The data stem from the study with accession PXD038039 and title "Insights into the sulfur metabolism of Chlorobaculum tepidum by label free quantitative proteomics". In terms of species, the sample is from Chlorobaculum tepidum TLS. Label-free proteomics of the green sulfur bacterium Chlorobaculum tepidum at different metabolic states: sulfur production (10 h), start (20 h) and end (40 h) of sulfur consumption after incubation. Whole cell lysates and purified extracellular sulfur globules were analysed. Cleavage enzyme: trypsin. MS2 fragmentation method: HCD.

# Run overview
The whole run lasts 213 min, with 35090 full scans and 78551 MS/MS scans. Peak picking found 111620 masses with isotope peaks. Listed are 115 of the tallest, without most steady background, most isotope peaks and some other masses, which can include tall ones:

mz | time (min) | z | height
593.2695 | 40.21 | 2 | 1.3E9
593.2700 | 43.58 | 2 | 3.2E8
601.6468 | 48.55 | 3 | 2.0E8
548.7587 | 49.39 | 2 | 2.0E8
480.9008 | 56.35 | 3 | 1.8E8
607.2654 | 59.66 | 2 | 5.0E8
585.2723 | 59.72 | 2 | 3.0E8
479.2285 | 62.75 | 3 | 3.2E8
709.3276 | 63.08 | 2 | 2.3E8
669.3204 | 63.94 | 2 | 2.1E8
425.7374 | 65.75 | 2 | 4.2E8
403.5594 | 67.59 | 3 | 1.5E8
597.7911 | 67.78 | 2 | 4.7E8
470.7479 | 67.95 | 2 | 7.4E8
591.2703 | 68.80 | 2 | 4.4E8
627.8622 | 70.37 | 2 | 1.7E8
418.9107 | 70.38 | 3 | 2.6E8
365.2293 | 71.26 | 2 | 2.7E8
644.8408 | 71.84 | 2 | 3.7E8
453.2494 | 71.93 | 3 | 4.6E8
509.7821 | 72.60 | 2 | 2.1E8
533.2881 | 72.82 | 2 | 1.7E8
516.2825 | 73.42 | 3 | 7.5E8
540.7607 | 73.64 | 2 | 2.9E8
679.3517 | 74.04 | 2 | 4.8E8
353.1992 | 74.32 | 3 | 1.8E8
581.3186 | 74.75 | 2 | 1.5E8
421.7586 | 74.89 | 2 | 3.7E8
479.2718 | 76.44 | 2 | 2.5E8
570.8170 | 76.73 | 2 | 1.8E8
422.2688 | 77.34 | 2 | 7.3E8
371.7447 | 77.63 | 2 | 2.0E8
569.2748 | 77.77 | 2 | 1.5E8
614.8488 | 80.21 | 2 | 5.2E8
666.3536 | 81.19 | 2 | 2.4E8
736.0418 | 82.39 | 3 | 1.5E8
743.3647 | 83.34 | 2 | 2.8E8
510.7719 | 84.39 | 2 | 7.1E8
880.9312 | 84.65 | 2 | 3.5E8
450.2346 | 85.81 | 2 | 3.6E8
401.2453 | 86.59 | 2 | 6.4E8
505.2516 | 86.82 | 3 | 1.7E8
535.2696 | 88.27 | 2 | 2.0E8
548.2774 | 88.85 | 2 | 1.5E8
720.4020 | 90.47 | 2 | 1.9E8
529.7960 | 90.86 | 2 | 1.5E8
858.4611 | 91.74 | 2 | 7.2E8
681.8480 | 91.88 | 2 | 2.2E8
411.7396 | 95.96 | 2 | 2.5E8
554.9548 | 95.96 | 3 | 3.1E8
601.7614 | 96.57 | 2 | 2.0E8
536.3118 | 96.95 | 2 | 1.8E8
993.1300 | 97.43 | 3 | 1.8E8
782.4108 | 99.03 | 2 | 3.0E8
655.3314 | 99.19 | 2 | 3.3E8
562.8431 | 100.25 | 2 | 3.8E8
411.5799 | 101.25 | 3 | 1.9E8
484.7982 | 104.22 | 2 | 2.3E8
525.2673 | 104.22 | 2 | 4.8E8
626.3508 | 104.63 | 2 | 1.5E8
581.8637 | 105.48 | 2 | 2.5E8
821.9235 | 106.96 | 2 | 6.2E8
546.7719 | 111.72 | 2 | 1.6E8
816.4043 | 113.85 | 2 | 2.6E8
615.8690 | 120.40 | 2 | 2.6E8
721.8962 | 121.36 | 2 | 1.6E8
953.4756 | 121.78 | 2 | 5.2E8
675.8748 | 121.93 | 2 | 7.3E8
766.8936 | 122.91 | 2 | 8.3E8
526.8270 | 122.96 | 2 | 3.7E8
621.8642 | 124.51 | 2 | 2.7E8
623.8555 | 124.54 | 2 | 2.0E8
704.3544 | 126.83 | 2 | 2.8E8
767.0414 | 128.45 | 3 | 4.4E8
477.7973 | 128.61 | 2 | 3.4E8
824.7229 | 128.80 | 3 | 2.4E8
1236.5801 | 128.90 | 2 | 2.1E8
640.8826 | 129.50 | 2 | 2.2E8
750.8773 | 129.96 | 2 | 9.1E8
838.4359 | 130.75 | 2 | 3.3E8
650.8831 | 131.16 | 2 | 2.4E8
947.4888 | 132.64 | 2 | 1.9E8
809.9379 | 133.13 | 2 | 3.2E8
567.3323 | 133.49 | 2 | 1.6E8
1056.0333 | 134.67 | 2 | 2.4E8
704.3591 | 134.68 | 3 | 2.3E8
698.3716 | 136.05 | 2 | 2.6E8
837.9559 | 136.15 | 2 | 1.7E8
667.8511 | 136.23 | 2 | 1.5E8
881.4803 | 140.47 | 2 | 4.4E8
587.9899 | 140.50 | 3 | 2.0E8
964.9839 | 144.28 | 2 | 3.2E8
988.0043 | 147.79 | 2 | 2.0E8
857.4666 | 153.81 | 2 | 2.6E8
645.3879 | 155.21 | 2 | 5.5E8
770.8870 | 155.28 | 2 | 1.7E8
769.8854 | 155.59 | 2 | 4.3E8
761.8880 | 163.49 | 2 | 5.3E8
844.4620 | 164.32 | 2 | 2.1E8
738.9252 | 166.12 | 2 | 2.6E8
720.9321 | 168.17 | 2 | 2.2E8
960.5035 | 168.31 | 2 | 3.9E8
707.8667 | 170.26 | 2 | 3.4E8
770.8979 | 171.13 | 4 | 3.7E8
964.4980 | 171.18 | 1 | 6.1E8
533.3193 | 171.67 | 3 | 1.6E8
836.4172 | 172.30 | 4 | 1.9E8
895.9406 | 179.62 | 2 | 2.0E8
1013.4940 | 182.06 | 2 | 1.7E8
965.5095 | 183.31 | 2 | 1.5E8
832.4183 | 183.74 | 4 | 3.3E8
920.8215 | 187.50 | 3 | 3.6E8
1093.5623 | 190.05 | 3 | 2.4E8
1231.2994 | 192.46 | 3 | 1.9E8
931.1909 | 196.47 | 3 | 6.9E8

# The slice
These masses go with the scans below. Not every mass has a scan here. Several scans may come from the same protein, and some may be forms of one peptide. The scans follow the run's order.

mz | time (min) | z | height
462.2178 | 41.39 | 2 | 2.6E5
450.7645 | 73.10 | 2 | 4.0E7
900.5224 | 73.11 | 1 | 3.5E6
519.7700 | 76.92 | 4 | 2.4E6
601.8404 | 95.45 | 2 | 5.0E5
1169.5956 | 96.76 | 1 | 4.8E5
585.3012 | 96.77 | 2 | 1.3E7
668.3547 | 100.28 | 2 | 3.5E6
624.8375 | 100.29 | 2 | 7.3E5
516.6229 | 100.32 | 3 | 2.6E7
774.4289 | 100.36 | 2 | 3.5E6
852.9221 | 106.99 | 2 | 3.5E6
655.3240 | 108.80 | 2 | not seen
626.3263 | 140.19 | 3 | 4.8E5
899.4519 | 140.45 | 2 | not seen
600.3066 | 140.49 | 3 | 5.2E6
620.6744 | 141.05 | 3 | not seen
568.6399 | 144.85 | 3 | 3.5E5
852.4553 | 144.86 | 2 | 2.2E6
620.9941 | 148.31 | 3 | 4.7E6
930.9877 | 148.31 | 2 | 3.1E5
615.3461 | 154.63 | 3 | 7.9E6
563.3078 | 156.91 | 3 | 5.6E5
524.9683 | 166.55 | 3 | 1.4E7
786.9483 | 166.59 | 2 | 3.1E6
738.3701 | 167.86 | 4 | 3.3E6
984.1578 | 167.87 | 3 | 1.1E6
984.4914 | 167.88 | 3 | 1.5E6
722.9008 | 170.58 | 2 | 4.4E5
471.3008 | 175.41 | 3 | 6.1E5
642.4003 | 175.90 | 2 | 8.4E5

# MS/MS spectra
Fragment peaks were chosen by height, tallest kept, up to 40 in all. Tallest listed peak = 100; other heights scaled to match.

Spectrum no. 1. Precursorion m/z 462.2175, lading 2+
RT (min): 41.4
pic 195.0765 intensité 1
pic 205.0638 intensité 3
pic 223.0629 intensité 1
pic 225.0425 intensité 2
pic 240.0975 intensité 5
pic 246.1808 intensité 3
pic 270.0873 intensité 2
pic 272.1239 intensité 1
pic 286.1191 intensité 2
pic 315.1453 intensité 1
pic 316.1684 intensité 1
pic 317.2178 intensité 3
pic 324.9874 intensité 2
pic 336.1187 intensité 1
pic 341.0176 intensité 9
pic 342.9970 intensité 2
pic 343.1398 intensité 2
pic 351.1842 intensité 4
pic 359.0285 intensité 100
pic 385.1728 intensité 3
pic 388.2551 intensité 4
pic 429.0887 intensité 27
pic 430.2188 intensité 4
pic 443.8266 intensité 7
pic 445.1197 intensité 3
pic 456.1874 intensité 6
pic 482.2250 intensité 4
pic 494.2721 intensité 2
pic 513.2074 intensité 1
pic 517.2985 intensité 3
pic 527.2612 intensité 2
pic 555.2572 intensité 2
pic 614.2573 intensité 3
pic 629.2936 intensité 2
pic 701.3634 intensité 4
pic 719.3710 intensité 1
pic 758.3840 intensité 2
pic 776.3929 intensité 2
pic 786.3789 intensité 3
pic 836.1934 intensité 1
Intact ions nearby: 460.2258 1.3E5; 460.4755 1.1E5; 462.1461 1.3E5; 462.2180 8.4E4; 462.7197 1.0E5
Potential peptides: {"M(+15.99)GW(+15.99)EAAVK": "40%"}
Protein: Chlorosome envelope protein X (csmX, Q8KEN5), if the peptide is right
Peak annotations:
- b2, 205.0638
- y2, 246.1808
- y3, 317.2178
- b3-CH4SO, 343.1398
- y6-H2O++, 351.1842
- y4, 388.2551
- parent-CH4SO++, 430.2188
- y5, 517.2985
- b6-CH4SO, 614.2573
- y6-H2O, 701.3634
- y6, 719.3710
- y7-H2O, 758.3840
- y7, 776.3929

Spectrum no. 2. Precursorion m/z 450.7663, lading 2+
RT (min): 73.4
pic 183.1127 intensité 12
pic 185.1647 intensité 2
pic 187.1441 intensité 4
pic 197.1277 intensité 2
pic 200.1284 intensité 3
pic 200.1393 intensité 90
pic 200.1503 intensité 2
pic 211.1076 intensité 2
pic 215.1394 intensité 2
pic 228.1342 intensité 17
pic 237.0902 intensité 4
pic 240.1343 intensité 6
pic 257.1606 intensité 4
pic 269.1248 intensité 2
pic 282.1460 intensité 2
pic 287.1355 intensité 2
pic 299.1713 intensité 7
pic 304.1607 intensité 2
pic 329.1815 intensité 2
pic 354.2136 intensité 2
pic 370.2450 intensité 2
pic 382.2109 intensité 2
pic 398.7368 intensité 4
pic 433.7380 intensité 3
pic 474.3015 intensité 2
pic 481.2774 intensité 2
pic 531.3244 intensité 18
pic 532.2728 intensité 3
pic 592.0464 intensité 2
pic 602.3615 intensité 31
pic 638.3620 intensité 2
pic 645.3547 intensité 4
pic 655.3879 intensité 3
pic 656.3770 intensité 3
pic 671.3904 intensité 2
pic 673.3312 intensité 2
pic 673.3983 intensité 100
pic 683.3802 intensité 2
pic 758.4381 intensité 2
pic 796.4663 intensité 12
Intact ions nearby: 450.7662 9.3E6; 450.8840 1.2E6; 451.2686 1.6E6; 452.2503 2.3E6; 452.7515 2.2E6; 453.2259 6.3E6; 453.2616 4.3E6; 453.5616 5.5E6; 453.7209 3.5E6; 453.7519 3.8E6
Potential peptides: {"NIAAGSLVR": "99%"}
Protein: Phosphoribosylaminoimidazole-succinocarboxamide synthase (purC, Q8KDT4)
Peak annotations:
- a2, 200.1393
- b2-NH3, 211.1076
- b2, 228.1342
- y2-NH3, 257.1606
- b3-NH3, 282.1460
- int(AAGS), 287.1355
- b3, 299.1713
- int(AGSL), 329.1815
- y3-NH3, 370.2450
- y4, 474.3015
- y5, 531.3244
- y6, 602.3615
- y7-H2O, 655.3879
- y7-NH3, 656.3770
- y7, 673.3983

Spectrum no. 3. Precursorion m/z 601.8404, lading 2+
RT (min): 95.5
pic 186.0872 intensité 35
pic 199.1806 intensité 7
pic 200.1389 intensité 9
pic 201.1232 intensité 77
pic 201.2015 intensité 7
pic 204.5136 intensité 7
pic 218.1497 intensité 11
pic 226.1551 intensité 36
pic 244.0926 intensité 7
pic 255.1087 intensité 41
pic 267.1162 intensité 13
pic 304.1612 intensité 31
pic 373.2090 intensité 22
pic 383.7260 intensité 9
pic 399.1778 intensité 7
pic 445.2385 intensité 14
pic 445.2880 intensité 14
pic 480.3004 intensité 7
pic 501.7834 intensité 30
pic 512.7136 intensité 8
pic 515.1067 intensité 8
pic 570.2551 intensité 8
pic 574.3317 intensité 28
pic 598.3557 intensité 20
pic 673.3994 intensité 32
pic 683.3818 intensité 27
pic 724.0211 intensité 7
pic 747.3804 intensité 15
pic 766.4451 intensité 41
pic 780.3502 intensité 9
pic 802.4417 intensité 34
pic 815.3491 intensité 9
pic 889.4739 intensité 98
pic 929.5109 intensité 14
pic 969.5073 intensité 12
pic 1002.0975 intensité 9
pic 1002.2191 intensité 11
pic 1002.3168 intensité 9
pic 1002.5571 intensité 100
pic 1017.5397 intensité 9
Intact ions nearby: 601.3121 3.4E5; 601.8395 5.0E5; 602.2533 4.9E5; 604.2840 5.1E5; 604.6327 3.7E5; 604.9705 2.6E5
Potential peptides: {"TVLSEVEAAKR": "99%"}
Protein: Chlorosome envelope protein X (csmX, Q8KEN5)
Peak annotations:
- int(AK), 200.1389
- b2, 201.1232
- y8++, 445.2385
- y4, 445.2880
- y9++, 501.7834
- y5, 574.3317
- y6, 673.3994
- y7, 802.4417
- y8, 889.4739
- y9, 1002.5571

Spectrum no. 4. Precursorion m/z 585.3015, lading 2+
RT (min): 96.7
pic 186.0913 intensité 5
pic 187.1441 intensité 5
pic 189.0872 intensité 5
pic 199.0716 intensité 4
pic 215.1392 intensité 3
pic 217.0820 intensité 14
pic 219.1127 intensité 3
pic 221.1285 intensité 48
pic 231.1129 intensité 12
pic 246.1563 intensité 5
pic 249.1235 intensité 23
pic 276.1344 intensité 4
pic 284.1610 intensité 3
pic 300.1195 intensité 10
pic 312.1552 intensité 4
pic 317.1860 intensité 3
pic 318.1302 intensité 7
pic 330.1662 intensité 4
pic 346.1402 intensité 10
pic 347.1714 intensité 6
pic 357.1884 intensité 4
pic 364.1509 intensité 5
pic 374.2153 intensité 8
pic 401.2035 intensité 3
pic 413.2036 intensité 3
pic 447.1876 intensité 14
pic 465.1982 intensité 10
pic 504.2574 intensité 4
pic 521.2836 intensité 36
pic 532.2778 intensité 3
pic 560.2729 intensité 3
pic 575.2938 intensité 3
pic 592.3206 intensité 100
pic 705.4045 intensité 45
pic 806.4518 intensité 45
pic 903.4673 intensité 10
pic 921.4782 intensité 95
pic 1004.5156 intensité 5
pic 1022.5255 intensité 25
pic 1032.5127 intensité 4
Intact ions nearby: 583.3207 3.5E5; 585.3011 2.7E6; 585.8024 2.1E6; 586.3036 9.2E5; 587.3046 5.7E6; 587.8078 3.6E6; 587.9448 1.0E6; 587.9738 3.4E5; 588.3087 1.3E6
Potential peptides: {"FTDTIAFQAR": "99%"}
Protein: Chlorosome envelope protein X (csmX, Q8KEN5)
Peak annotations:
- int(TI-CO), 187.1441
- int(TD-CO), 189.0872
- int(TD-H2O), 199.0716
- int(TI), 215.1392
- int(TD), 217.0820
- int(AF), 219.1127
- a2, 221.1285
- b2-H2O, 231.1129
- y2, 246.1563
- b2, 249.1235
- int(FQ), 276.1344
- int(TDT-H2O), 300.1195
- int(DTI-H2O), 312.1552
- int(TDT), 318.1302
- int(DTI), 330.1662
- b3-H2O, 346.1402
- int(AFQ), 347.1714
- y3-NH3, 357.1884
- b3, 364.1509
- y3, 374.2153
- int(DTIA), 401.2035
- b4-H2O, 447.1876
- b4, 465.1982
- y4-NH3, 504.2574
- y4, 521.2836
- b5-H2O, 560.2729
- y5-NH3, 575.2938
- y5, 592.3206
- y6, 705.4045
- y7, 806.4518
- y8-H2O, 903.4673
- y8, 921.4782
- y9-H2O, 1004.5156
- y9, 1022.5255

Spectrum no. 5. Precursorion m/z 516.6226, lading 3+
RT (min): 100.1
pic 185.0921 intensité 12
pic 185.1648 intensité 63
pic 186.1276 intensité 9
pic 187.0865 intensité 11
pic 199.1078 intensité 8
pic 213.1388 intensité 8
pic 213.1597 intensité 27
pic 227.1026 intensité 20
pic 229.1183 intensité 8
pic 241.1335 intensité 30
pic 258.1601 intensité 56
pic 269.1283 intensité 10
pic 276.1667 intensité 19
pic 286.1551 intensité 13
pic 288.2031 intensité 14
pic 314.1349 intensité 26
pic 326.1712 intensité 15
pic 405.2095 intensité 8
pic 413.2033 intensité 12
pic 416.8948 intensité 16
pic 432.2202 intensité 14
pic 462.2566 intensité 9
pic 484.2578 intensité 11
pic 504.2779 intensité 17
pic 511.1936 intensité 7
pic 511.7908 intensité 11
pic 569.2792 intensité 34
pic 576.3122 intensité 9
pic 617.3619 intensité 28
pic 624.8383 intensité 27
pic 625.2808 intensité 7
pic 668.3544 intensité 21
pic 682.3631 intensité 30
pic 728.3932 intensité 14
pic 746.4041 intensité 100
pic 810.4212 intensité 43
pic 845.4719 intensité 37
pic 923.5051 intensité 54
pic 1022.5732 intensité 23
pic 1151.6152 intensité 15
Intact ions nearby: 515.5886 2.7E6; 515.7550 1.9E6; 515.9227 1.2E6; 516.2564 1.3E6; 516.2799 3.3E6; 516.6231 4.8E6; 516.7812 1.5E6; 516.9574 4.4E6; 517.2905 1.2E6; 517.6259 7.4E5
Potential peptides: {"IVSPEVLQLHQER": "99%"}
Protein: Chlorosome envelope protein X (csmX, Q8KEN5)
Peak annotations:
- int(SP), 185.0921
- a2, 185.1648
- int(PE-CO), 199.1078
- b2, 213.1597
- int(PE), 227.1026
- int(EV), 229.1183
- int(SPE), 314.1349
- int(PEV), 326.1712
- int(VSPE), 413.2033
- y10+++, 416.8948
- y3, 432.2202
- y7++, 462.2566
- y8++, 511.7908
- y4, 569.2792
- y9++, 576.3122
- y10++, 624.8383
- y11++, 668.3544
- y5, 682.3631
- y6, 810.4212
- y7, 923.5051
- y8, 1022.5732
- y9, 1151.6152
Probable co-eluting peptide: WVELVETR/2 at m/z 516.28, with y2 276.1667, b2 286.1551, y3 405.2095, y4 504.2779, y5 617.3619, y6 746.4041, y7 845.4719

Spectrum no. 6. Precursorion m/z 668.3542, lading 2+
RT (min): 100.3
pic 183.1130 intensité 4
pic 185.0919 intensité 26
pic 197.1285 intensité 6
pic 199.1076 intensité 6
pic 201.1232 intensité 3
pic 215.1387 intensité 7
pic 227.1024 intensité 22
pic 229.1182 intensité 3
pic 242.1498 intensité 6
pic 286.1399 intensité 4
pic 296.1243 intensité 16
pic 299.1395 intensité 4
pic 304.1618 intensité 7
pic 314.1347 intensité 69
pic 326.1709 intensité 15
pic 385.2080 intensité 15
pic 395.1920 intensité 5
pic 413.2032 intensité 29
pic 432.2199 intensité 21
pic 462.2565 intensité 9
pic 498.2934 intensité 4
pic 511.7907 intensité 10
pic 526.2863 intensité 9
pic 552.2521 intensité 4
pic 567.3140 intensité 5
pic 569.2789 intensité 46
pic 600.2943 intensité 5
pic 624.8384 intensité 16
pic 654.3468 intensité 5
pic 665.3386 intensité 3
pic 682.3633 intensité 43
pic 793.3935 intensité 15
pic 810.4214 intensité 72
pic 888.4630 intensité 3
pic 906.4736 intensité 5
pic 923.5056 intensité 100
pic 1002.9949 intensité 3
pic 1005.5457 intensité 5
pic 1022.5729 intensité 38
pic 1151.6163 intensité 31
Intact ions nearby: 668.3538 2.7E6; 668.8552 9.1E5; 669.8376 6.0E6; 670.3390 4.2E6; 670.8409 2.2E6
Compared with scan 5, the neutral mass is about 212.15 Da lighter. Shared peaks include scan 5's y5, y6, y7, y7++, y8, y8++, y9 and y10++.
Potential peptides: {"SPEVLQLHQER": "99%"}
Protein: Chlorosome envelope protein X (csmX, Q8KEN5)
Peak annotations:
- b2, 185.0919
- int(PE-CO), 199.1076
- int(EV-CO), 201.1232
- int(PE), 227.1024
- int(EV), 229.1182
- int(LQ), 242.1498
- a3, 286.1399
- b3-H2O, 296.1243
- y2, 304.1618
- b3, 314.1347
- int(PEV), 326.1709
- a4, 385.2080
- b4-H2O, 395.1920
- b4, 413.2032
- y3, 432.2199
- y7++, 462.2565
- a5, 498.2934
- y8++, 511.7907
- b5, 526.2863
- y4-NH3, 552.2521
- int(PEVLQ), 567.3140
- y4, 569.2789
- y10++, 624.8384
- b6, 654.3468
- y5-NH3, 665.3386
- y5, 682.3633
- y6-NH3, 793.3935
- y6, 810.4214
- y7-NH3, 906.4736
- y7, 923.5056
- y8-NH3, 1005.5457
- y8, 1022.5729
- y9, 1151.6163

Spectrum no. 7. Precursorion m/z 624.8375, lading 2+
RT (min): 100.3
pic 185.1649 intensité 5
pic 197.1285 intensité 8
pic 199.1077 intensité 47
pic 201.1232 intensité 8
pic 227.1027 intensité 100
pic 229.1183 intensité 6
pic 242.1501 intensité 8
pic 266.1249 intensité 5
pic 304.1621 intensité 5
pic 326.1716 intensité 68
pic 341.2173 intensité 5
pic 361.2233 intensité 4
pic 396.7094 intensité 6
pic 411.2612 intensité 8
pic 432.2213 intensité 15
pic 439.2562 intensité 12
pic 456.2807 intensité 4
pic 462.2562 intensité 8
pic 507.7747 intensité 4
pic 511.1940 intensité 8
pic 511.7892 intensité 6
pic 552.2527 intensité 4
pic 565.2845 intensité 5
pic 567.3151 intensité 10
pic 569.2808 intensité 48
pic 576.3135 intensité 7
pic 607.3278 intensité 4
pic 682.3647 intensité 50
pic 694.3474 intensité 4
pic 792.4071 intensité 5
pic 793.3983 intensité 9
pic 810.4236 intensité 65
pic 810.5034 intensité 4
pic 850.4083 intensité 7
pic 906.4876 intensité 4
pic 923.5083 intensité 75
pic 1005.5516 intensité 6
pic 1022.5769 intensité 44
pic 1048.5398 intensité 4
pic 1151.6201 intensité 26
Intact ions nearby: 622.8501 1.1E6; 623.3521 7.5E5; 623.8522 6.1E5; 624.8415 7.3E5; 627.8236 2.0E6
Against scan 6, the neutral mass is about 87.03 Da lighter. The peaks in common include that scan's y4, y5, y6, y7, y7++, y8, y8++ and y9. Moved by the same mass: scan 6's b3 to 227.1027 (b2 here), b4 to 326.1716 (b3 here), b5 to 439.2562 (b4 here), b6 to 567.3151 (b5 here).
Potential peptides: {"PEVLQLHQER": "99%"}
Protein: Chlorosome envelope protein X (csmX, Q8KEN5)
Peak annotations:
- a2, 199.1077
- int(EV-CO), 201.1232
- b2, 227.1027
- int(EV), 229.1183
- int(LQ), 242.1501
- int(HQ), 266.1249
- y2, 304.1621
- b3, 326.1716
- int(VLQ), 341.2173
- y6-H2O++, 396.7094
- a4, 411.2612
- y3, 432.2213
- b4, 439.2562
- y7++, 462.2562
- y8++, 511.7892
- y4-NH3, 552.2527
- b5, 567.3151
- y4, 569.2808
- y9++, 576.3135
- y5, 682.3647
- y6-H2O, 792.4071
- y6-NH3, 793.3983
- y6, 810.4236
- y7-NH3, 906.4876
- y7, 923.5083
- y8-NH3, 1005.5516
- y8, 1022.5769
- y9, 1151.6201

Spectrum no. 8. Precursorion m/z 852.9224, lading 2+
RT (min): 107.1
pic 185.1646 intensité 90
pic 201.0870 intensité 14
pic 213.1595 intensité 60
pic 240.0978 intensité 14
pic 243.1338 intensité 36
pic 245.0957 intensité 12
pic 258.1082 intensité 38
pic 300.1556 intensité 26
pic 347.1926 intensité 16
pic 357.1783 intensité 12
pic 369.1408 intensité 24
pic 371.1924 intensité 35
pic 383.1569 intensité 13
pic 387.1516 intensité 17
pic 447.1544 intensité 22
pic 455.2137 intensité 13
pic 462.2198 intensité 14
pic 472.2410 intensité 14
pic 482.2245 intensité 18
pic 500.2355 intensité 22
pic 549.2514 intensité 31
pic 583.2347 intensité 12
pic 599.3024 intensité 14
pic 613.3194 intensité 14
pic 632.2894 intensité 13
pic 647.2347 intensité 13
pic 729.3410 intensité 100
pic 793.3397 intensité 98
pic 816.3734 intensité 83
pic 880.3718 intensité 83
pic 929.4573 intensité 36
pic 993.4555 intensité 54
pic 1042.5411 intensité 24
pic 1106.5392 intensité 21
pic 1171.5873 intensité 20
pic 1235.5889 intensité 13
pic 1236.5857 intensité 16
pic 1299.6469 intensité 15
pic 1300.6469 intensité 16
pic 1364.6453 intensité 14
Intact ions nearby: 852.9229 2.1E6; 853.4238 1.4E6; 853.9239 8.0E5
Potential peptides: {"VLEGAELLSPM(+15.99)SDAEK": "99%"}
Protein: Chlorosome envelope protein X (csmX, Q8KEN5)
Peak annotations:
- a2, 185.1646
- int(AE), 201.0870
- b2, 213.1595
- int(EGA-H2O), 240.0978
- int(LE), 243.1338
- int(PM(+15.99)), 245.0957
- int(EGA), 258.1082
- int(LEG), 300.1556
- y3, 347.1926
- int(LEGA), 371.1924
- int(EGAE), 387.1516
- int(PM(+15.99)SD), 447.1544
- y4, 462.2198
- y5, 549.2514
- b6, 599.3024
- y6-CH4SO, 632.2894
- int(PM(+15.99)SDAE), 647.2347
- y7-CH4SO, 729.3410
- y7, 793.3397
- y8-CH4SO, 816.3734
- y8, 880.3718
- y9-CH4SO, 929.4573
- y9, 993.4555
- y10-CH4SO, 1042.5411
- y10, 1106.5392
- y11-CH4SO, 1171.5873
- y11, 1235.5889
- y11 13C, 1236.5857
- y13-CH4SO, 1299.6469
- y13-CH4SO 13C, 1300.6469

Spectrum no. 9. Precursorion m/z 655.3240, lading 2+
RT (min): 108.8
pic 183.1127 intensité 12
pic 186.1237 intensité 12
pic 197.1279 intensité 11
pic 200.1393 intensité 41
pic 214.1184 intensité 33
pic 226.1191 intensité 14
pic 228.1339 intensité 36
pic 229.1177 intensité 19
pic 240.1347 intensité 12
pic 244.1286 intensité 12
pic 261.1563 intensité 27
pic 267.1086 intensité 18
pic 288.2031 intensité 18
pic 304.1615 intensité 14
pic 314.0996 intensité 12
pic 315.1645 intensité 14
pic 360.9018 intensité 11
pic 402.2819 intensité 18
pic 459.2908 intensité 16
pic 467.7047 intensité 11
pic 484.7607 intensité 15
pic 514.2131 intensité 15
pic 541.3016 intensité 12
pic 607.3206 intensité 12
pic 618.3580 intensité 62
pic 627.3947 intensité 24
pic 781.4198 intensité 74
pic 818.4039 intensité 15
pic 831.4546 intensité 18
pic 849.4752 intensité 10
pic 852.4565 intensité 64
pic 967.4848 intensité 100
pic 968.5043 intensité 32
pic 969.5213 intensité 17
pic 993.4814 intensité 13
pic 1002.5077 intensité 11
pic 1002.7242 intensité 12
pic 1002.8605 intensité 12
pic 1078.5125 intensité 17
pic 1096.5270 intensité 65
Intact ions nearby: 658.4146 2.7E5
Potential peptides: {"GGVEDAYSEVKR": "99%"}
Protein: Phosphoribosylaminoimidazole-succinocarboxamide synthase (purC, Q8KDT4)
Peak annotations:
- a3, 186.1237
- b3, 214.1184
- int(VE), 229.1177
- y3, 402.2819
- y5, 618.3580
- y6, 781.4198
- y7, 852.4565
- y8, 967.4848
- y9-H2O, 1078.5125
- y9, 1096.5270

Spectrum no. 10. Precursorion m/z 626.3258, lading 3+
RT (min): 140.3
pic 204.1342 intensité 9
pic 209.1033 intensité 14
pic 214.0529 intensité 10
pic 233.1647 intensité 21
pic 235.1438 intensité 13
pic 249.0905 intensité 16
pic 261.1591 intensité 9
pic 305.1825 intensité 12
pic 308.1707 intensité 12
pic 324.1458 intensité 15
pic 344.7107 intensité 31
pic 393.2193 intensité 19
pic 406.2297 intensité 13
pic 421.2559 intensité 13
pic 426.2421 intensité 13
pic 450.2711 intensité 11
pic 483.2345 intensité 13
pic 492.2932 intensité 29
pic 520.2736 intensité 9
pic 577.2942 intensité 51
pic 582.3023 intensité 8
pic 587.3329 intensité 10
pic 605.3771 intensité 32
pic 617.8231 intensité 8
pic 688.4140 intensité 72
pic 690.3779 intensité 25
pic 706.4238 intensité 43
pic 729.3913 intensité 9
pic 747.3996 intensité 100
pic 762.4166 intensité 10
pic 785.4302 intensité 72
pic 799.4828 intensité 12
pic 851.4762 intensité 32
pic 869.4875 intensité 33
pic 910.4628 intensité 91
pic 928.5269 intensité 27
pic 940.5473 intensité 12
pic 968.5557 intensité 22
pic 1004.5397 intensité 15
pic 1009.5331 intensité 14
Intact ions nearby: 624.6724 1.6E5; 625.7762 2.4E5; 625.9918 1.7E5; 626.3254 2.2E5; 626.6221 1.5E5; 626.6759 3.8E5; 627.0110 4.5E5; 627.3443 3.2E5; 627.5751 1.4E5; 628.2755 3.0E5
Potential peptides: {"LFTM(+15.99)LGENGIPTHFVGK": "90%"}
Protein: Phosphoribosylaminoimidazole-succinocarboxamide synthase (purC, Q8KDT4)
Peak annotations:
- y2, 204.1342
- a2, 233.1647
- b2, 261.1591
- y7++, 393.2193
- y4, 450.2711
- y5, 587.3329
- y7, 785.4302
Probable co-eluting peptide: HAVIALTYVYGIGNTSAK/3 at m/z 626.68, with b2 209.1033, y3 305.1825, b3 308.1707, y4 406.2297, b4 421.2559, b5 492.2932, y5 520.2736, y6 577.2942, b6 605.3771, y7 690.3779, b7 706.4238, y8 747.3996, b8 869.4875, y9 910.4628, b9 968.5557, y10 1009.5331

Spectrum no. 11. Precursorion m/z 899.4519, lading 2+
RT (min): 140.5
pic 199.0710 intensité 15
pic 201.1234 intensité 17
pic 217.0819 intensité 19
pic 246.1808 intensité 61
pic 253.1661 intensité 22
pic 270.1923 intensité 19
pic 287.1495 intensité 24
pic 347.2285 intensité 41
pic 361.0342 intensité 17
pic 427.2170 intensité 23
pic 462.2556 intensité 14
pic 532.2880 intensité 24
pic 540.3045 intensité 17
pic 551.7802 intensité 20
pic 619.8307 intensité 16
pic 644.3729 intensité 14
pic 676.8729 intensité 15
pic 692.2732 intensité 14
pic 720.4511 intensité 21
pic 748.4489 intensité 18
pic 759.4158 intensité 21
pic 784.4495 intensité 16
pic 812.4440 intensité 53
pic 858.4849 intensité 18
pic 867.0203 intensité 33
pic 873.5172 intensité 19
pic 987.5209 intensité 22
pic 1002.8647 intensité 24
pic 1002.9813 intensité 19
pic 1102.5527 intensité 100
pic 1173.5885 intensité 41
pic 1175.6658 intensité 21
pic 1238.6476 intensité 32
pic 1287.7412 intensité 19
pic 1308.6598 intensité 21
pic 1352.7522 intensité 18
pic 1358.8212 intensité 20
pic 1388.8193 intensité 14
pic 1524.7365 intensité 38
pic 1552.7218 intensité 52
Potential peptides: {"FRLDLGGVEDAYSEVK": "99%"}
Protein: Phosphoribosylaminoimidazole-succinocarboxamide synthase (purC, Q8KDT4)
Peak annotations:
- y2, 246.1808
- b2-NH3, 287.1495
- y4, 462.2556
- b4, 532.2880
- b10++, 551.7802
- b7, 759.4158
- b8, 858.4849
- b9, 987.5209
- b10, 1102.5527
- b11, 1173.5885
- a14, 1524.7365
- b14, 1552.7218

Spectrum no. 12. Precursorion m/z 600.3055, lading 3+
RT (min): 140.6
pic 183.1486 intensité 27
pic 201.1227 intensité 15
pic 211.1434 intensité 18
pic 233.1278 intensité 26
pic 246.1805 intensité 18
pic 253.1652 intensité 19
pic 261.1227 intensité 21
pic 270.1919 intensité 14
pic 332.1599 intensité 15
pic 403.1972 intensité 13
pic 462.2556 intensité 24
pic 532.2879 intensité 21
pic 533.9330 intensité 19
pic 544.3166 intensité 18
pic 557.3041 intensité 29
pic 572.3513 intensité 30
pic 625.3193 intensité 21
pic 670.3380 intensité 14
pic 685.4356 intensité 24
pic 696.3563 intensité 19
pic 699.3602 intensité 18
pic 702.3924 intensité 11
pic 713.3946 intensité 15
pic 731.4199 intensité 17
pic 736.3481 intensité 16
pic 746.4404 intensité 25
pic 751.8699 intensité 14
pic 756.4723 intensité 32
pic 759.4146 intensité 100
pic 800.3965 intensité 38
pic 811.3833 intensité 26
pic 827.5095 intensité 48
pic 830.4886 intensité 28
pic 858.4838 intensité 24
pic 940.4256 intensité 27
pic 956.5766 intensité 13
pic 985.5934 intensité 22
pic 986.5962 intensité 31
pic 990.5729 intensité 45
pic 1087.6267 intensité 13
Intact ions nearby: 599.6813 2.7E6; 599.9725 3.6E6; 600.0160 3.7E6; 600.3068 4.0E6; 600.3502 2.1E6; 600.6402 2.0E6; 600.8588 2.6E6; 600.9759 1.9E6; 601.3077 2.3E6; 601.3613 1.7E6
Potential peptides: {"FRLDLGGVEDAYSEVK isolated at M+1": "99%"}
Protein: Phosphoribosylaminoimidazole-succinocarboxamide synthase (purC, Q8KDT4)
Peak annotations:
- y2, 246.1805
- y4, 462.2556
- b4, 532.2879
- y5, 625.3193
- y6, 696.3563
- b6, 702.3924
- a7, 731.4199
- b7, 759.4146
- y7, 811.3833
- a8, 830.4886
- b8, 858.4838
- y8, 940.4256

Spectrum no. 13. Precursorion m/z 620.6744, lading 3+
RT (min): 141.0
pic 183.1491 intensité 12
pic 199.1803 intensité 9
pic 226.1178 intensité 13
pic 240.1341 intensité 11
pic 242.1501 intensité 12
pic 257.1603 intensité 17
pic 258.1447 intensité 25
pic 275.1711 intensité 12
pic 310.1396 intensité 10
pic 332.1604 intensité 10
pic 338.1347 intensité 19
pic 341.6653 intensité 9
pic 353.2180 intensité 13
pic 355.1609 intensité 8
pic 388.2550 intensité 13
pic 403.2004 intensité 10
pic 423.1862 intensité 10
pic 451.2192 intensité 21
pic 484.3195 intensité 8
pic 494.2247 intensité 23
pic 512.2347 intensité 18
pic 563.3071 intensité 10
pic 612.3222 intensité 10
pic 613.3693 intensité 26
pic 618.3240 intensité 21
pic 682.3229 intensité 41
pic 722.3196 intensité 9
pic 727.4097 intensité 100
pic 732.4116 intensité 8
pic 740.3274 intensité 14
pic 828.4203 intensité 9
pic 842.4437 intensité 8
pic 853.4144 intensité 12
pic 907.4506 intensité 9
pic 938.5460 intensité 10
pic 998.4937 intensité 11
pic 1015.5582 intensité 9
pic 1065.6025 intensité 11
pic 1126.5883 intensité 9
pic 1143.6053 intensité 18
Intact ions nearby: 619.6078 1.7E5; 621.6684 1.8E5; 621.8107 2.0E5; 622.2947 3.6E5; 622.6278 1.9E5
Potential peptides: {"RLTLENPLQLPAYM(+15.99)GK": "90%"}
Protein: Chlorosome envelope protein X (csmX, Q8KEN5)
Peak annotations:
- int(PAY), 332.1604
- y6++, 341.6653
- b4, 484.3195
- b5, 613.3693
- y6-CH4SO, 618.3240
- y6, 682.3229
- b6, 727.4097
- b9, 1065.6025

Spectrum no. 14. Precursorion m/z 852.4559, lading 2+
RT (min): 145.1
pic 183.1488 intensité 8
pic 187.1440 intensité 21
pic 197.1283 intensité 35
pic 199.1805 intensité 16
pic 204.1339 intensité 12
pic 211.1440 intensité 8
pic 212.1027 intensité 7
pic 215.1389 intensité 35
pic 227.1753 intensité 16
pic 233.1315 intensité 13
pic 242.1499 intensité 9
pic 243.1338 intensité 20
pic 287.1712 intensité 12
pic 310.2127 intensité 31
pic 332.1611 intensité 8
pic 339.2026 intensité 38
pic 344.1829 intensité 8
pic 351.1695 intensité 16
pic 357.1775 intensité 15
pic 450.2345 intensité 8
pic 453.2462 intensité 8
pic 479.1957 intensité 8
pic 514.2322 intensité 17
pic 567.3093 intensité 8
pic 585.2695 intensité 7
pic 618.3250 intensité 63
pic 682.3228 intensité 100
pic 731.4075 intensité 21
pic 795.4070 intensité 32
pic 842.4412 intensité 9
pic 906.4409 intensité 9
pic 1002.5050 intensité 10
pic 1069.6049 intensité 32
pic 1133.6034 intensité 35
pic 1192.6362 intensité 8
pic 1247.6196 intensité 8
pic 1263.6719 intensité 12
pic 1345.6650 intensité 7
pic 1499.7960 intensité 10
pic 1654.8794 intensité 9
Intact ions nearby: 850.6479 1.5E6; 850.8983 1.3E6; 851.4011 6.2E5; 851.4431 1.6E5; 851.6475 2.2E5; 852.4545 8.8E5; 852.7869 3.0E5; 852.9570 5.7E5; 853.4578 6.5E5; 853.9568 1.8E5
Potential peptides: {"LTLENPLQLPAYM(+15.99)GK": "99%"}
Protein: Chlorosome envelope protein X (csmX, Q8KEN5)
Peak annotations:
- int(PL-CO), 183.1488
- a2, 187.1440
- b2-H2O, 197.1283
- y2, 204.1339
- int(PL), 211.1440
- int(NP), 212.1027
- b2, 215.1389
- int(LQ), 242.1499
- int(LE), 243.1338
- y3-CH4SO, 287.1712
- b3-H2O, 310.2127
- int(PAY), 332.1611
- int(PLQ), 339.2026
- int(TLE), 344.1829
- y3, 351.1695
- int(LEN), 357.1775
- y4-CH4SO, 450.2345
- int(NPLQ), 453.2462
- int(PAYM(+15.99)), 479.1957
- y4, 514.2322
- y10++, 567.3093
- y5, 585.2695
- y6-CH4SO, 618.3250
- y6, 682.3228
- y7-CH4SO, 731.4075
- y7, 795.4070
- y8-NH3, 906.4409
- y10-CH4SO, 1069.6049
- y10, 1133.6034

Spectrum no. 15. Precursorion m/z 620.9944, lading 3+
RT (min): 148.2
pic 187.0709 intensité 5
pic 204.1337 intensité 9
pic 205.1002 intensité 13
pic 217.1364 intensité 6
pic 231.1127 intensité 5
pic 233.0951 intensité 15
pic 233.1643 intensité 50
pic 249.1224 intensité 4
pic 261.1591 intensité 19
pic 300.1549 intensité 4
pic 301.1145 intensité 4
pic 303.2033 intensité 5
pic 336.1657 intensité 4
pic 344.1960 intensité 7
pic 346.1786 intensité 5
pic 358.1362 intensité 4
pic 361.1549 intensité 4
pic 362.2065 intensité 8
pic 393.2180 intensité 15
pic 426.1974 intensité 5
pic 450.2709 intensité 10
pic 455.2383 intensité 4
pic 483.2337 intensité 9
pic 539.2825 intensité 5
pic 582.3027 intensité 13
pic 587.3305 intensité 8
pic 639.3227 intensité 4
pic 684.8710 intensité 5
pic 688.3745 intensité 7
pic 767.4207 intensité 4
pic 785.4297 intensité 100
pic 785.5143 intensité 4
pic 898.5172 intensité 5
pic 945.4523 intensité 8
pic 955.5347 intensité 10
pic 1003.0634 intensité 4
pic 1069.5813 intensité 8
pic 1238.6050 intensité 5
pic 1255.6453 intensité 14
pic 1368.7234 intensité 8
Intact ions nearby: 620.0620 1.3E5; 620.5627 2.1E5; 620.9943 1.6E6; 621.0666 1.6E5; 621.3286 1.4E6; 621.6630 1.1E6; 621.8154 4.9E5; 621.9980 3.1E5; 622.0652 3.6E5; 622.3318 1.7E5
Compared with scan 10, the neutral mass is about 15.99 Da lighter. Recurring here: that scan's b2, y2, y4, y5, y7 and y7++.
Potential peptides: {"LFTMLGENGIPTHFVGK": "99%"}
Protein: Phosphoribosylaminoimidazole-succinocarboxamide synthase (purC, Q8KDT4)
Peak annotations:
- int(GE), 187.0709
- y2, 204.1337
- int(TM-CO), 205.1002
- int(FT-H2O), 231.1127
- int(TM), 233.0951
- a2, 233.1643
- int(FT), 249.1224
- b2, 261.1591
- int(LGE), 300.1549
- int(GEN), 301.1145
- y3, 303.2033
- int(PTH), 336.1657
- b3-H2O, 344.1960
- int(TML), 346.1786
- int(GENG), 358.1362
- b3, 362.2065
- y7++, 393.2180
- y4, 450.2709
- int(PTHF), 483.2337
- int(PTHFV), 582.3027
- y5, 587.3305
- int(PTHFVG), 639.3227
- y13++, 684.8710
- y6, 688.3745
- y7-H2O, 767.4207
- y7, 785.4297
- y8, 898.5172
- b9-H2O, 945.4523
- y9, 955.5347
- y10, 1069.5813
- y12-NH3, 1238.6050
- y12, 1255.6453
- y13, 1368.7234

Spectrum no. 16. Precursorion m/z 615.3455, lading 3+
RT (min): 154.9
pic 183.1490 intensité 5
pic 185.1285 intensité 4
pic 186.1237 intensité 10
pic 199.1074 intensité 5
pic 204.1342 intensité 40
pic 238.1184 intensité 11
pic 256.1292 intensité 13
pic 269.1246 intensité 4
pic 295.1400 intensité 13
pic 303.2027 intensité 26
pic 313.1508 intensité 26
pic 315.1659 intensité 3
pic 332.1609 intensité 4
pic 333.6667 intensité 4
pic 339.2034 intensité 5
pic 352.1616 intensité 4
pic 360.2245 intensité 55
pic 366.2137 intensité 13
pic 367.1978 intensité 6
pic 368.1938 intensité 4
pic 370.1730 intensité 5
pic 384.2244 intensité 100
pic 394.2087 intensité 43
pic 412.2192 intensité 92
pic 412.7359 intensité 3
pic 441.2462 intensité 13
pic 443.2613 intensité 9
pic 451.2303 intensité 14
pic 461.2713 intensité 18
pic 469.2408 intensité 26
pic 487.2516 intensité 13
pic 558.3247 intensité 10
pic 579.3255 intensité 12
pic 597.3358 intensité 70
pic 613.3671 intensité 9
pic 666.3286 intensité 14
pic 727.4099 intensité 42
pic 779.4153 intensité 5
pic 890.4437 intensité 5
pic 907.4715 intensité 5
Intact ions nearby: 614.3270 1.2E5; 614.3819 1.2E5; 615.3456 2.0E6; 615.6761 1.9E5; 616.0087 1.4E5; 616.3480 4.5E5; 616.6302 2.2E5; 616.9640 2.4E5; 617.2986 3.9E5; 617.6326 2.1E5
Against scan 13, this peptide measures about 15.99 Da lighter. The peaks in common include that scan's b5 and b6. Moved by the same mass, divided by the ion's charge: that scan's y6 to 666.3286, y6++ to 333.6667.
Potential peptides: {"RLTLENPLQLPAYMGK": "90%"}
Protein: Chlorosome envelope protein X (csmX, Q8KEN5)
Peak annotations:
- b3++, 186.1237
- y2, 204.1342
- y6++, 333.6667
- b7++, 412.7359
- b5, 613.3671
- y6, 666.3286
- b6, 727.4099
- y7, 779.4153
- y8-NH3, 890.4437
- y8, 907.4715

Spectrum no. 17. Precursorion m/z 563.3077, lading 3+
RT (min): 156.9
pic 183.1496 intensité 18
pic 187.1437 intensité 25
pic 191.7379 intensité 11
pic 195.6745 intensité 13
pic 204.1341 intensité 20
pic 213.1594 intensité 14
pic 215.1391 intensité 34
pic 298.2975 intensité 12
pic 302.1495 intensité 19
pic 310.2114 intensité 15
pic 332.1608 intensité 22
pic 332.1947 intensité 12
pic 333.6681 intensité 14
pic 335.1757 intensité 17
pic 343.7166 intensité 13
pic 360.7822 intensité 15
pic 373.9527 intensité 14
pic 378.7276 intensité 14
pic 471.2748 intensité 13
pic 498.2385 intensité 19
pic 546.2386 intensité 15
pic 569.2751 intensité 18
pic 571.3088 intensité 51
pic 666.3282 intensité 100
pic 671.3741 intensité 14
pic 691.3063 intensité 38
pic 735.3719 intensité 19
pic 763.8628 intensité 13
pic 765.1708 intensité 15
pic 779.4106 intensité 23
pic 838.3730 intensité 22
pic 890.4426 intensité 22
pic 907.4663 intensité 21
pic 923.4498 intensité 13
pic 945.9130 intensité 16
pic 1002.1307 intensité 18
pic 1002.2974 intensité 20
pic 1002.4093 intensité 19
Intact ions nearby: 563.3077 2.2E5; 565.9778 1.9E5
Compared with scan 14, the neutral mass is about 16.00 Da lighter. The peaks in common include scan 14's b2 and y2. Moved by the same mass: that scan's y3 to 335.1757, y4 to 498.2385, y5 to 569.2751, y6 to 666.3282, y7 to 779.4106.
Potential peptides: {"LTLENPLQLPAYMGK": "99%"}
Protein: Chlorosome envelope protein X (csmX, Q8KEN5)
Peak annotations:
- a2, 187.1437
- y2, 204.1341
- b2, 215.1391
- b3-H2O, 310.2114
- int(PAY), 332.1608
- y6++, 333.6681
- y3, 335.1757
- y4, 498.2385
- y5, 569.2751
- b5, 571.3088
- y6, 666.3282
- y7, 779.4106
- y8-NH3, 890.4426
- y8, 907.4663

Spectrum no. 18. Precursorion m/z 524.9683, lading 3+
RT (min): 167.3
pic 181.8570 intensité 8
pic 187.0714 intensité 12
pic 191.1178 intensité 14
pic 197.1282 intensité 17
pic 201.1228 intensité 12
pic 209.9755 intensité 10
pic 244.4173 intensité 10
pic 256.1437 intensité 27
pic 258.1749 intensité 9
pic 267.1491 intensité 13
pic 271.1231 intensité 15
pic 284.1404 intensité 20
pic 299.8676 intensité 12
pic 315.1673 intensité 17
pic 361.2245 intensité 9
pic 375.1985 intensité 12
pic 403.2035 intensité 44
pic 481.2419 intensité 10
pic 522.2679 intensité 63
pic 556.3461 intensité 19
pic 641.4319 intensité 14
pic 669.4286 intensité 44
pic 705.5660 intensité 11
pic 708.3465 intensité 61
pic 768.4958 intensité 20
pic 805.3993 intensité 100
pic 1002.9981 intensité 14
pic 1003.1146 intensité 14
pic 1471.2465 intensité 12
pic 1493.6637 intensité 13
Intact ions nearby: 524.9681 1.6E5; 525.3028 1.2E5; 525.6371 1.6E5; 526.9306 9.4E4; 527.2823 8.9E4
Potential peptides: {"KINSLLVPWFAER": "99%"}
Protein: Phosphoribosylaminoimidazole-succinocarboxamide synthase (purC, Q8KDT4)
Peak annotations:
- int(VP), 197.1282
- int(SL), 201.1228
- int(PW-CO), 256.1437
- int(PW), 284.1404
- int(INS), 315.1673
- y3, 375.1985
- y6++, 403.2035
- y4, 522.2679
- b5, 556.3461
- a6, 641.4319
- b6, 669.4286
- y5, 708.3465
- b7, 768.4958
- y6, 805.3993

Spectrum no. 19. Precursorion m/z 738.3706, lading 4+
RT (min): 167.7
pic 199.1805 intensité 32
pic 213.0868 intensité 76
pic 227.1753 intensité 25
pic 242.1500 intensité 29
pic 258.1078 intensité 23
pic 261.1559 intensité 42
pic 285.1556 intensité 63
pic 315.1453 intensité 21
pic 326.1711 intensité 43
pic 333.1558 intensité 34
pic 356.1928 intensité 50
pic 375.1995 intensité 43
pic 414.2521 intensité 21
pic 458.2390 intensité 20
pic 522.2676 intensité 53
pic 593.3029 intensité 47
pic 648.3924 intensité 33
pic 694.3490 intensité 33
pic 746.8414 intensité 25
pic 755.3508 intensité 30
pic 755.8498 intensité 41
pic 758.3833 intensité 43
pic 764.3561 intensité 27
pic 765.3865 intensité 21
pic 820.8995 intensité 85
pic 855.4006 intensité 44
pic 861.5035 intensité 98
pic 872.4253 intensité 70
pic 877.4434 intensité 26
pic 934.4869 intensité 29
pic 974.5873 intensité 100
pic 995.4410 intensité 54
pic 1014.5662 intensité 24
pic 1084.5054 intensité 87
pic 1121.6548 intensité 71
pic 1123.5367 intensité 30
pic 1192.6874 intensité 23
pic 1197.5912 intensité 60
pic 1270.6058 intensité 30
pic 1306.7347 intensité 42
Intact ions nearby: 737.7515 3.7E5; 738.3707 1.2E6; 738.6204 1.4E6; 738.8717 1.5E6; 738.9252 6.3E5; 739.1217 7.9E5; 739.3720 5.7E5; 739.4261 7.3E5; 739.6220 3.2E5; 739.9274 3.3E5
Potential peptides: {"KVWQTDNPDLIIQEFKDDATAFNNK": "99%"}
Protein: Phosphoribosylaminoimidazole-succinocarboxamide synthase (purC, Q8KDT4)
Peak annotations:
- int(LI-CO), 199.1805
- int(PD), 213.0868
- int(LI), 227.1753
- int(IQ), 242.1500
- int(QE), 258.1078
- y2, 261.1559
- int(WQ), 315.1453
- int(PDL), 326.1711
- int(AFN), 333.1558
- y3, 375.1995
- b3, 414.2521
- y4, 522.2676
- y5, 593.3029
- y6, 694.3490
- y13-H2O++, 755.3508
- y13-NH3++, 755.8498
- b6, 758.3833
- y13++, 764.3561
- y7, 765.3865
- y14++, 820.8995
- b7-NH3, 855.4006
- b7, 872.4253
- y15++, 877.4434
- y9, 995.4410
- b9, 1084.5054
- y10, 1123.5367
- b10, 1197.5912
- y11, 1270.6058
Probable co-eluting peptide: AVNAFINVVTSTLK/2 at m/z 738.92, with b3 285.1556, b4 356.1928, y6 648.3924, y8 861.5035, y9 974.5873, y10 1121.6548, y11 1192.6874, y12 1306.7347

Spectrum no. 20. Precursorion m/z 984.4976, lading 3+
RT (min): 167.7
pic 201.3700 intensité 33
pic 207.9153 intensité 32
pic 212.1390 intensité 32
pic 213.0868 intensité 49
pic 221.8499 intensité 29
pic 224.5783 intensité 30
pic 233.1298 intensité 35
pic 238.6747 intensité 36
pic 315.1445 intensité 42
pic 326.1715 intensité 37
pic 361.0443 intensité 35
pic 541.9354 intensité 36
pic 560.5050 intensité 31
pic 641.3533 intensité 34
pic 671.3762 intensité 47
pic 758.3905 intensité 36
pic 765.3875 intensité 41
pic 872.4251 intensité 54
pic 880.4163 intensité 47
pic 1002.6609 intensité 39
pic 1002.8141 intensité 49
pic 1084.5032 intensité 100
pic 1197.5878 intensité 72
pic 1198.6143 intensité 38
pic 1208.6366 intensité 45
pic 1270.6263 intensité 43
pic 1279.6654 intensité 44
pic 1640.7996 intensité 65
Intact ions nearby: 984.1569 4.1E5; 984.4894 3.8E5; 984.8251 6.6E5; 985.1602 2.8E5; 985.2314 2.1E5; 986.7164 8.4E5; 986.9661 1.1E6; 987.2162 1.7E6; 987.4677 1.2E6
Potential peptides: {"KVWQTDNPDLIIQEFKDDATAFNNK isolated at M+1": "90%"}
Protein: Phosphoribosylaminoimidazole-succinocarboxamide synthase (purC, Q8KDT4)
Peak annotations:
- int(PDL), 326.1715
- b6, 758.3905
- y7, 765.3875
- b7, 872.4251
- y8, 880.4163
- b9, 1084.5032
- b10, 1197.5878
- y14, 1640.7996

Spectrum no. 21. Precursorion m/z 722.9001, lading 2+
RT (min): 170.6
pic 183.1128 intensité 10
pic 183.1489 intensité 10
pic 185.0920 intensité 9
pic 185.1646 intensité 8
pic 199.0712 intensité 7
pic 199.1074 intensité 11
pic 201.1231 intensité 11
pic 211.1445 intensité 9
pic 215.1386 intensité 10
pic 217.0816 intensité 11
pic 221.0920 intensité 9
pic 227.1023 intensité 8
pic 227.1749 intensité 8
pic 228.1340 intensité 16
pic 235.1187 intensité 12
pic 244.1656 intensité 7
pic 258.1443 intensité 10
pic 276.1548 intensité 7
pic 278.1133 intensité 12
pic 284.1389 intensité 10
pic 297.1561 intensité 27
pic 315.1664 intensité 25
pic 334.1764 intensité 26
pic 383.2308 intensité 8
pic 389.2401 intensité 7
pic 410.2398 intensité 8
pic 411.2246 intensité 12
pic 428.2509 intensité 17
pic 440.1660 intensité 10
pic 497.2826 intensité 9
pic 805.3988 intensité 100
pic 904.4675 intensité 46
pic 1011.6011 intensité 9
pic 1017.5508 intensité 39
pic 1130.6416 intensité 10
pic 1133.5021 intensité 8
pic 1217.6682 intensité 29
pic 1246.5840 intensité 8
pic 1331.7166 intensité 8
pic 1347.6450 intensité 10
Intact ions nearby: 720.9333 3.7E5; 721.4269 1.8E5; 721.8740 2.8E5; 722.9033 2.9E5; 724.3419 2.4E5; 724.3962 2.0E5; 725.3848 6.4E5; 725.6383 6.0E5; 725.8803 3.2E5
Potential peptides: {"INSLLVPWFAER": "99%"}
Protein: Phosphoribosylaminoimidazole-succinocarboxamide synthase (purC, Q8KDT4)
Peak annotations:
- int(SL-H2O), 183.1128
- int(SL), 201.1231
- int(LL), 227.1749
- b2, 228.1340
- int(PW), 284.1389
- b3-H2O, 297.1561
- b3, 315.1664
- b4-H2O, 410.2398
- b4-NH3, 411.2246
- b4, 428.2509
- y6, 805.3988
- y7, 904.4675
- y8, 1017.5508
- y9, 1130.6416
- y10, 1217.6682
- y11, 1331.7166

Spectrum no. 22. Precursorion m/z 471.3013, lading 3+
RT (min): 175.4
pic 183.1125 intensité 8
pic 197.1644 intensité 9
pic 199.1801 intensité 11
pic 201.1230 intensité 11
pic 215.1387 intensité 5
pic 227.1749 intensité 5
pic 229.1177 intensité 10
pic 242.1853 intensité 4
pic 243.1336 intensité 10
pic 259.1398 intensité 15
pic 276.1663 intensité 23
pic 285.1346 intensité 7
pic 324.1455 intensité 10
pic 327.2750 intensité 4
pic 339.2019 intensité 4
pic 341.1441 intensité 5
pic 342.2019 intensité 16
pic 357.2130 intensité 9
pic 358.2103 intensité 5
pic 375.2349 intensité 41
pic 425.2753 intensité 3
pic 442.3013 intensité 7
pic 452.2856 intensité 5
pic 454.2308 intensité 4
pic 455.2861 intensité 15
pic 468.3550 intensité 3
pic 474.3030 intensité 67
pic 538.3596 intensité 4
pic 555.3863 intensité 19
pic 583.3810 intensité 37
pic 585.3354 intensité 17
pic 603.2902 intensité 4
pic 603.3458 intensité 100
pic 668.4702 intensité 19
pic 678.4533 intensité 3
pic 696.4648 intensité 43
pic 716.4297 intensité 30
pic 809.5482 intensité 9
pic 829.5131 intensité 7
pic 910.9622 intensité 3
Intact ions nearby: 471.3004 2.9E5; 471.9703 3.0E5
Potential peptides: {"KLDILLIEVVTR": "99%"}
Protein: Phosphoribosylaminoimidazole-succinocarboxamide synthase (purC, Q8KDT4)
Peak annotations:
- int(VT-H2O), 183.1125
- int(IL-CO), 199.1801
- int(VT), 201.1230
- int(IE-CO), 215.1387
- int(IL), 227.1749
- int(LD), 229.1177
- b2, 242.1853
- int(IE), 243.1336
- y2-NH3, 259.1398
- y2, 276.1663
- b3-H2O, 339.2019
- int(LDI), 342.2019
- b3, 357.2130
- y3-NH3, 358.2103
- y3, 375.2349
- b4-H2O, 452.2856
- int(LDIL), 455.2861
- y4, 474.3030
- a5, 555.3863
- b5, 583.3810
- y5-H2O, 585.3354
- y5, 603.3458
- a6, 668.4702
- b6-H2O, 678.4533
- b6, 696.4648
- y6, 716.4297
- b7, 809.5482
- y7, 829.5131

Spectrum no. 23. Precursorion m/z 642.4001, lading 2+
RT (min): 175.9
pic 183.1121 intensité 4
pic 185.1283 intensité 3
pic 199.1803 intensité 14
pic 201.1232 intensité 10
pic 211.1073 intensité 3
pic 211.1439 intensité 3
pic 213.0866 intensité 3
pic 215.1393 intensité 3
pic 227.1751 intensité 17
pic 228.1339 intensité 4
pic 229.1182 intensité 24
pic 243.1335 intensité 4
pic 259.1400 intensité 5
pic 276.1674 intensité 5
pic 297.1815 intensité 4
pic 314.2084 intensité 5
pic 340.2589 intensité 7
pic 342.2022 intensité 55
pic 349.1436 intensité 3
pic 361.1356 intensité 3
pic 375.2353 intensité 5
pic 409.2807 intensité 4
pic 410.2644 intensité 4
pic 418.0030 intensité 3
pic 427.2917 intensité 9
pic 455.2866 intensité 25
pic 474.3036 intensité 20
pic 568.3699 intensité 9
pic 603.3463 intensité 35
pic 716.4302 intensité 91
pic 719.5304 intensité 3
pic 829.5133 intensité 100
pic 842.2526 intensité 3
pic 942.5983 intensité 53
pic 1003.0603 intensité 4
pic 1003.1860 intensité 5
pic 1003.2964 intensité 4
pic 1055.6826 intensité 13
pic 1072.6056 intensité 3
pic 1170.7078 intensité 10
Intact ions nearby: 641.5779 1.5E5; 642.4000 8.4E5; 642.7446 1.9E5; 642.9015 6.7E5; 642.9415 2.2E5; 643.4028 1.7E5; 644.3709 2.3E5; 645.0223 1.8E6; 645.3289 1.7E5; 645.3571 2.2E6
Compared with scan 22, the neutral mass is about 128.10 Da lighter. Shared peaks include scan 22's y2, y3, y4, y5, y6 and y7. Shifted by that mass: that scan's b3 to 229.1182 (b2 here), b5 to 455.2866 (b4 here), b6 to 568.3699 (b5 here).
Potential peptides: {"LDILLIEVVTR": "99%"}
Protein: Phosphoribosylaminoimidazole-succinocarboxamide synthase (purC, Q8KDT4)
Peak annotations:
- int(IL-CO), 199.1803
- a2, 201.1232
- b2-H2O, 211.1073
- int(IE-CO), 215.1393
- int(IL), 227.1751
- b2, 229.1182
- int(IE), 243.1335
- y2-NH3, 259.1400
- y2, 276.1674
- a3, 314.2084
- int(ILL), 340.2589
- b3, 342.2022
- y3, 375.2353
- a4, 427.2917
- b4, 455.2866
- y4, 474.3036
- b5, 568.3699
- y5, 603.3463
- y6, 716.4302
- y7, 829.5133
- y8, 942.5983
- y9, 1055.6826
- y10, 1170.7078

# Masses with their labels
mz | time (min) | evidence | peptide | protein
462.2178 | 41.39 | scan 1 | M(+15.99)GW(+15.99)EAAVK (only a guess) | csmX, if the peptide is right
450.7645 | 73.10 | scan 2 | NIAAGSLVR | purC
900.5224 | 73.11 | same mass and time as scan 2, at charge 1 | NIAAGSLVR | purC
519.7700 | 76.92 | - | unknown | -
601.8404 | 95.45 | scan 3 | TVLSEVEAAKR | csmX
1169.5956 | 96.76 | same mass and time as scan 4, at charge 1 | FTDTIAFQAR | csmX
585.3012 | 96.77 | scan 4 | FTDTIAFQAR | csmX
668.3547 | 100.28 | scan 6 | SPEVLQLHQER | csmX
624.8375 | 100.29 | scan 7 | PEVLQLHQER | csmX
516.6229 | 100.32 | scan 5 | IVSPEVLQLHQER | csmX
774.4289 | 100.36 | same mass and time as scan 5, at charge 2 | IVSPEVLQLHQER | csmX
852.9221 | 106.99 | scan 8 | VLEGAELLSPM(+15.99)SDAEK | csmX
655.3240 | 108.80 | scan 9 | GGVEDAYSEVKR | purC
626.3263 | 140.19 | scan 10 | LFTM(+15.99)LGENGIPTHFVGK | purC
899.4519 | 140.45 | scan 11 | FRLDLGGVEDAYSEVK | purC
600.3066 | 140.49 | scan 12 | FRLDLGGVEDAYSEVK isolated at M+1 | purC
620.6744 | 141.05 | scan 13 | RLTLENPLQLPAYM(+15.99)GK | csmX
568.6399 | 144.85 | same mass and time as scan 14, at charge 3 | LTLENPLQLPAYM(+15.99)GK | csmX
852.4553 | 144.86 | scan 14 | LTLENPLQLPAYM(+15.99)GK | csmX
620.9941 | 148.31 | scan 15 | LFTMLGENGIPTHFVGK | purC
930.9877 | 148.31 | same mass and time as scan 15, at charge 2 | LFTMLGENGIPTHFVGK | purC
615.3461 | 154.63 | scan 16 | RLTLENPLQLPAYMGK | csmX
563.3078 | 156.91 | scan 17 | LTLENPLQLPAYMGK | csmX
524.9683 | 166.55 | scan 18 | KINSLLVPWFAER | purC
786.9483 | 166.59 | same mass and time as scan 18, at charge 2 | KINSLLVPWFAER | purC
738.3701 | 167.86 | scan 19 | KVWQTDNPDLIIQEFKDDATAFNNK | purC
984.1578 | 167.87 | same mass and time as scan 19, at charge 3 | KVWQTDNPDLIIQEFKDDATAFNNK | purC
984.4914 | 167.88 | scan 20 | KVWQTDNPDLIIQEFKDDATAFNNK isolated at M+1 | purC
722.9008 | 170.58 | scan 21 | INSLLVPWFAER | purC
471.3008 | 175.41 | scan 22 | KLDILLIEVVTR | purC
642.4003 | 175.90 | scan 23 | LDILLIEVVTR | purC

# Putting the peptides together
- Scans 2, 9, 10, 11, 12, 15, 18, 19, 20, 21, 22 and 23: 9 peptides of Phosphoribosylaminoimidazole-succinocarboxamide synthase (purC, Q8KDT4). These scans cover residues 14-38, 57-73, 83-103, 157-169 and 214-230 of its 235 residues.
- Scans 3, 4, 5, 6, 7, 8, 13, 14, 16 and 17: 8 peptides of Chlorosome envelope protein X (csmX, Q8KEN5). These scans cover residues 46-61, 88-113, 122-131 and 204-216 of its 221 residues. Scan 1 may belong here too.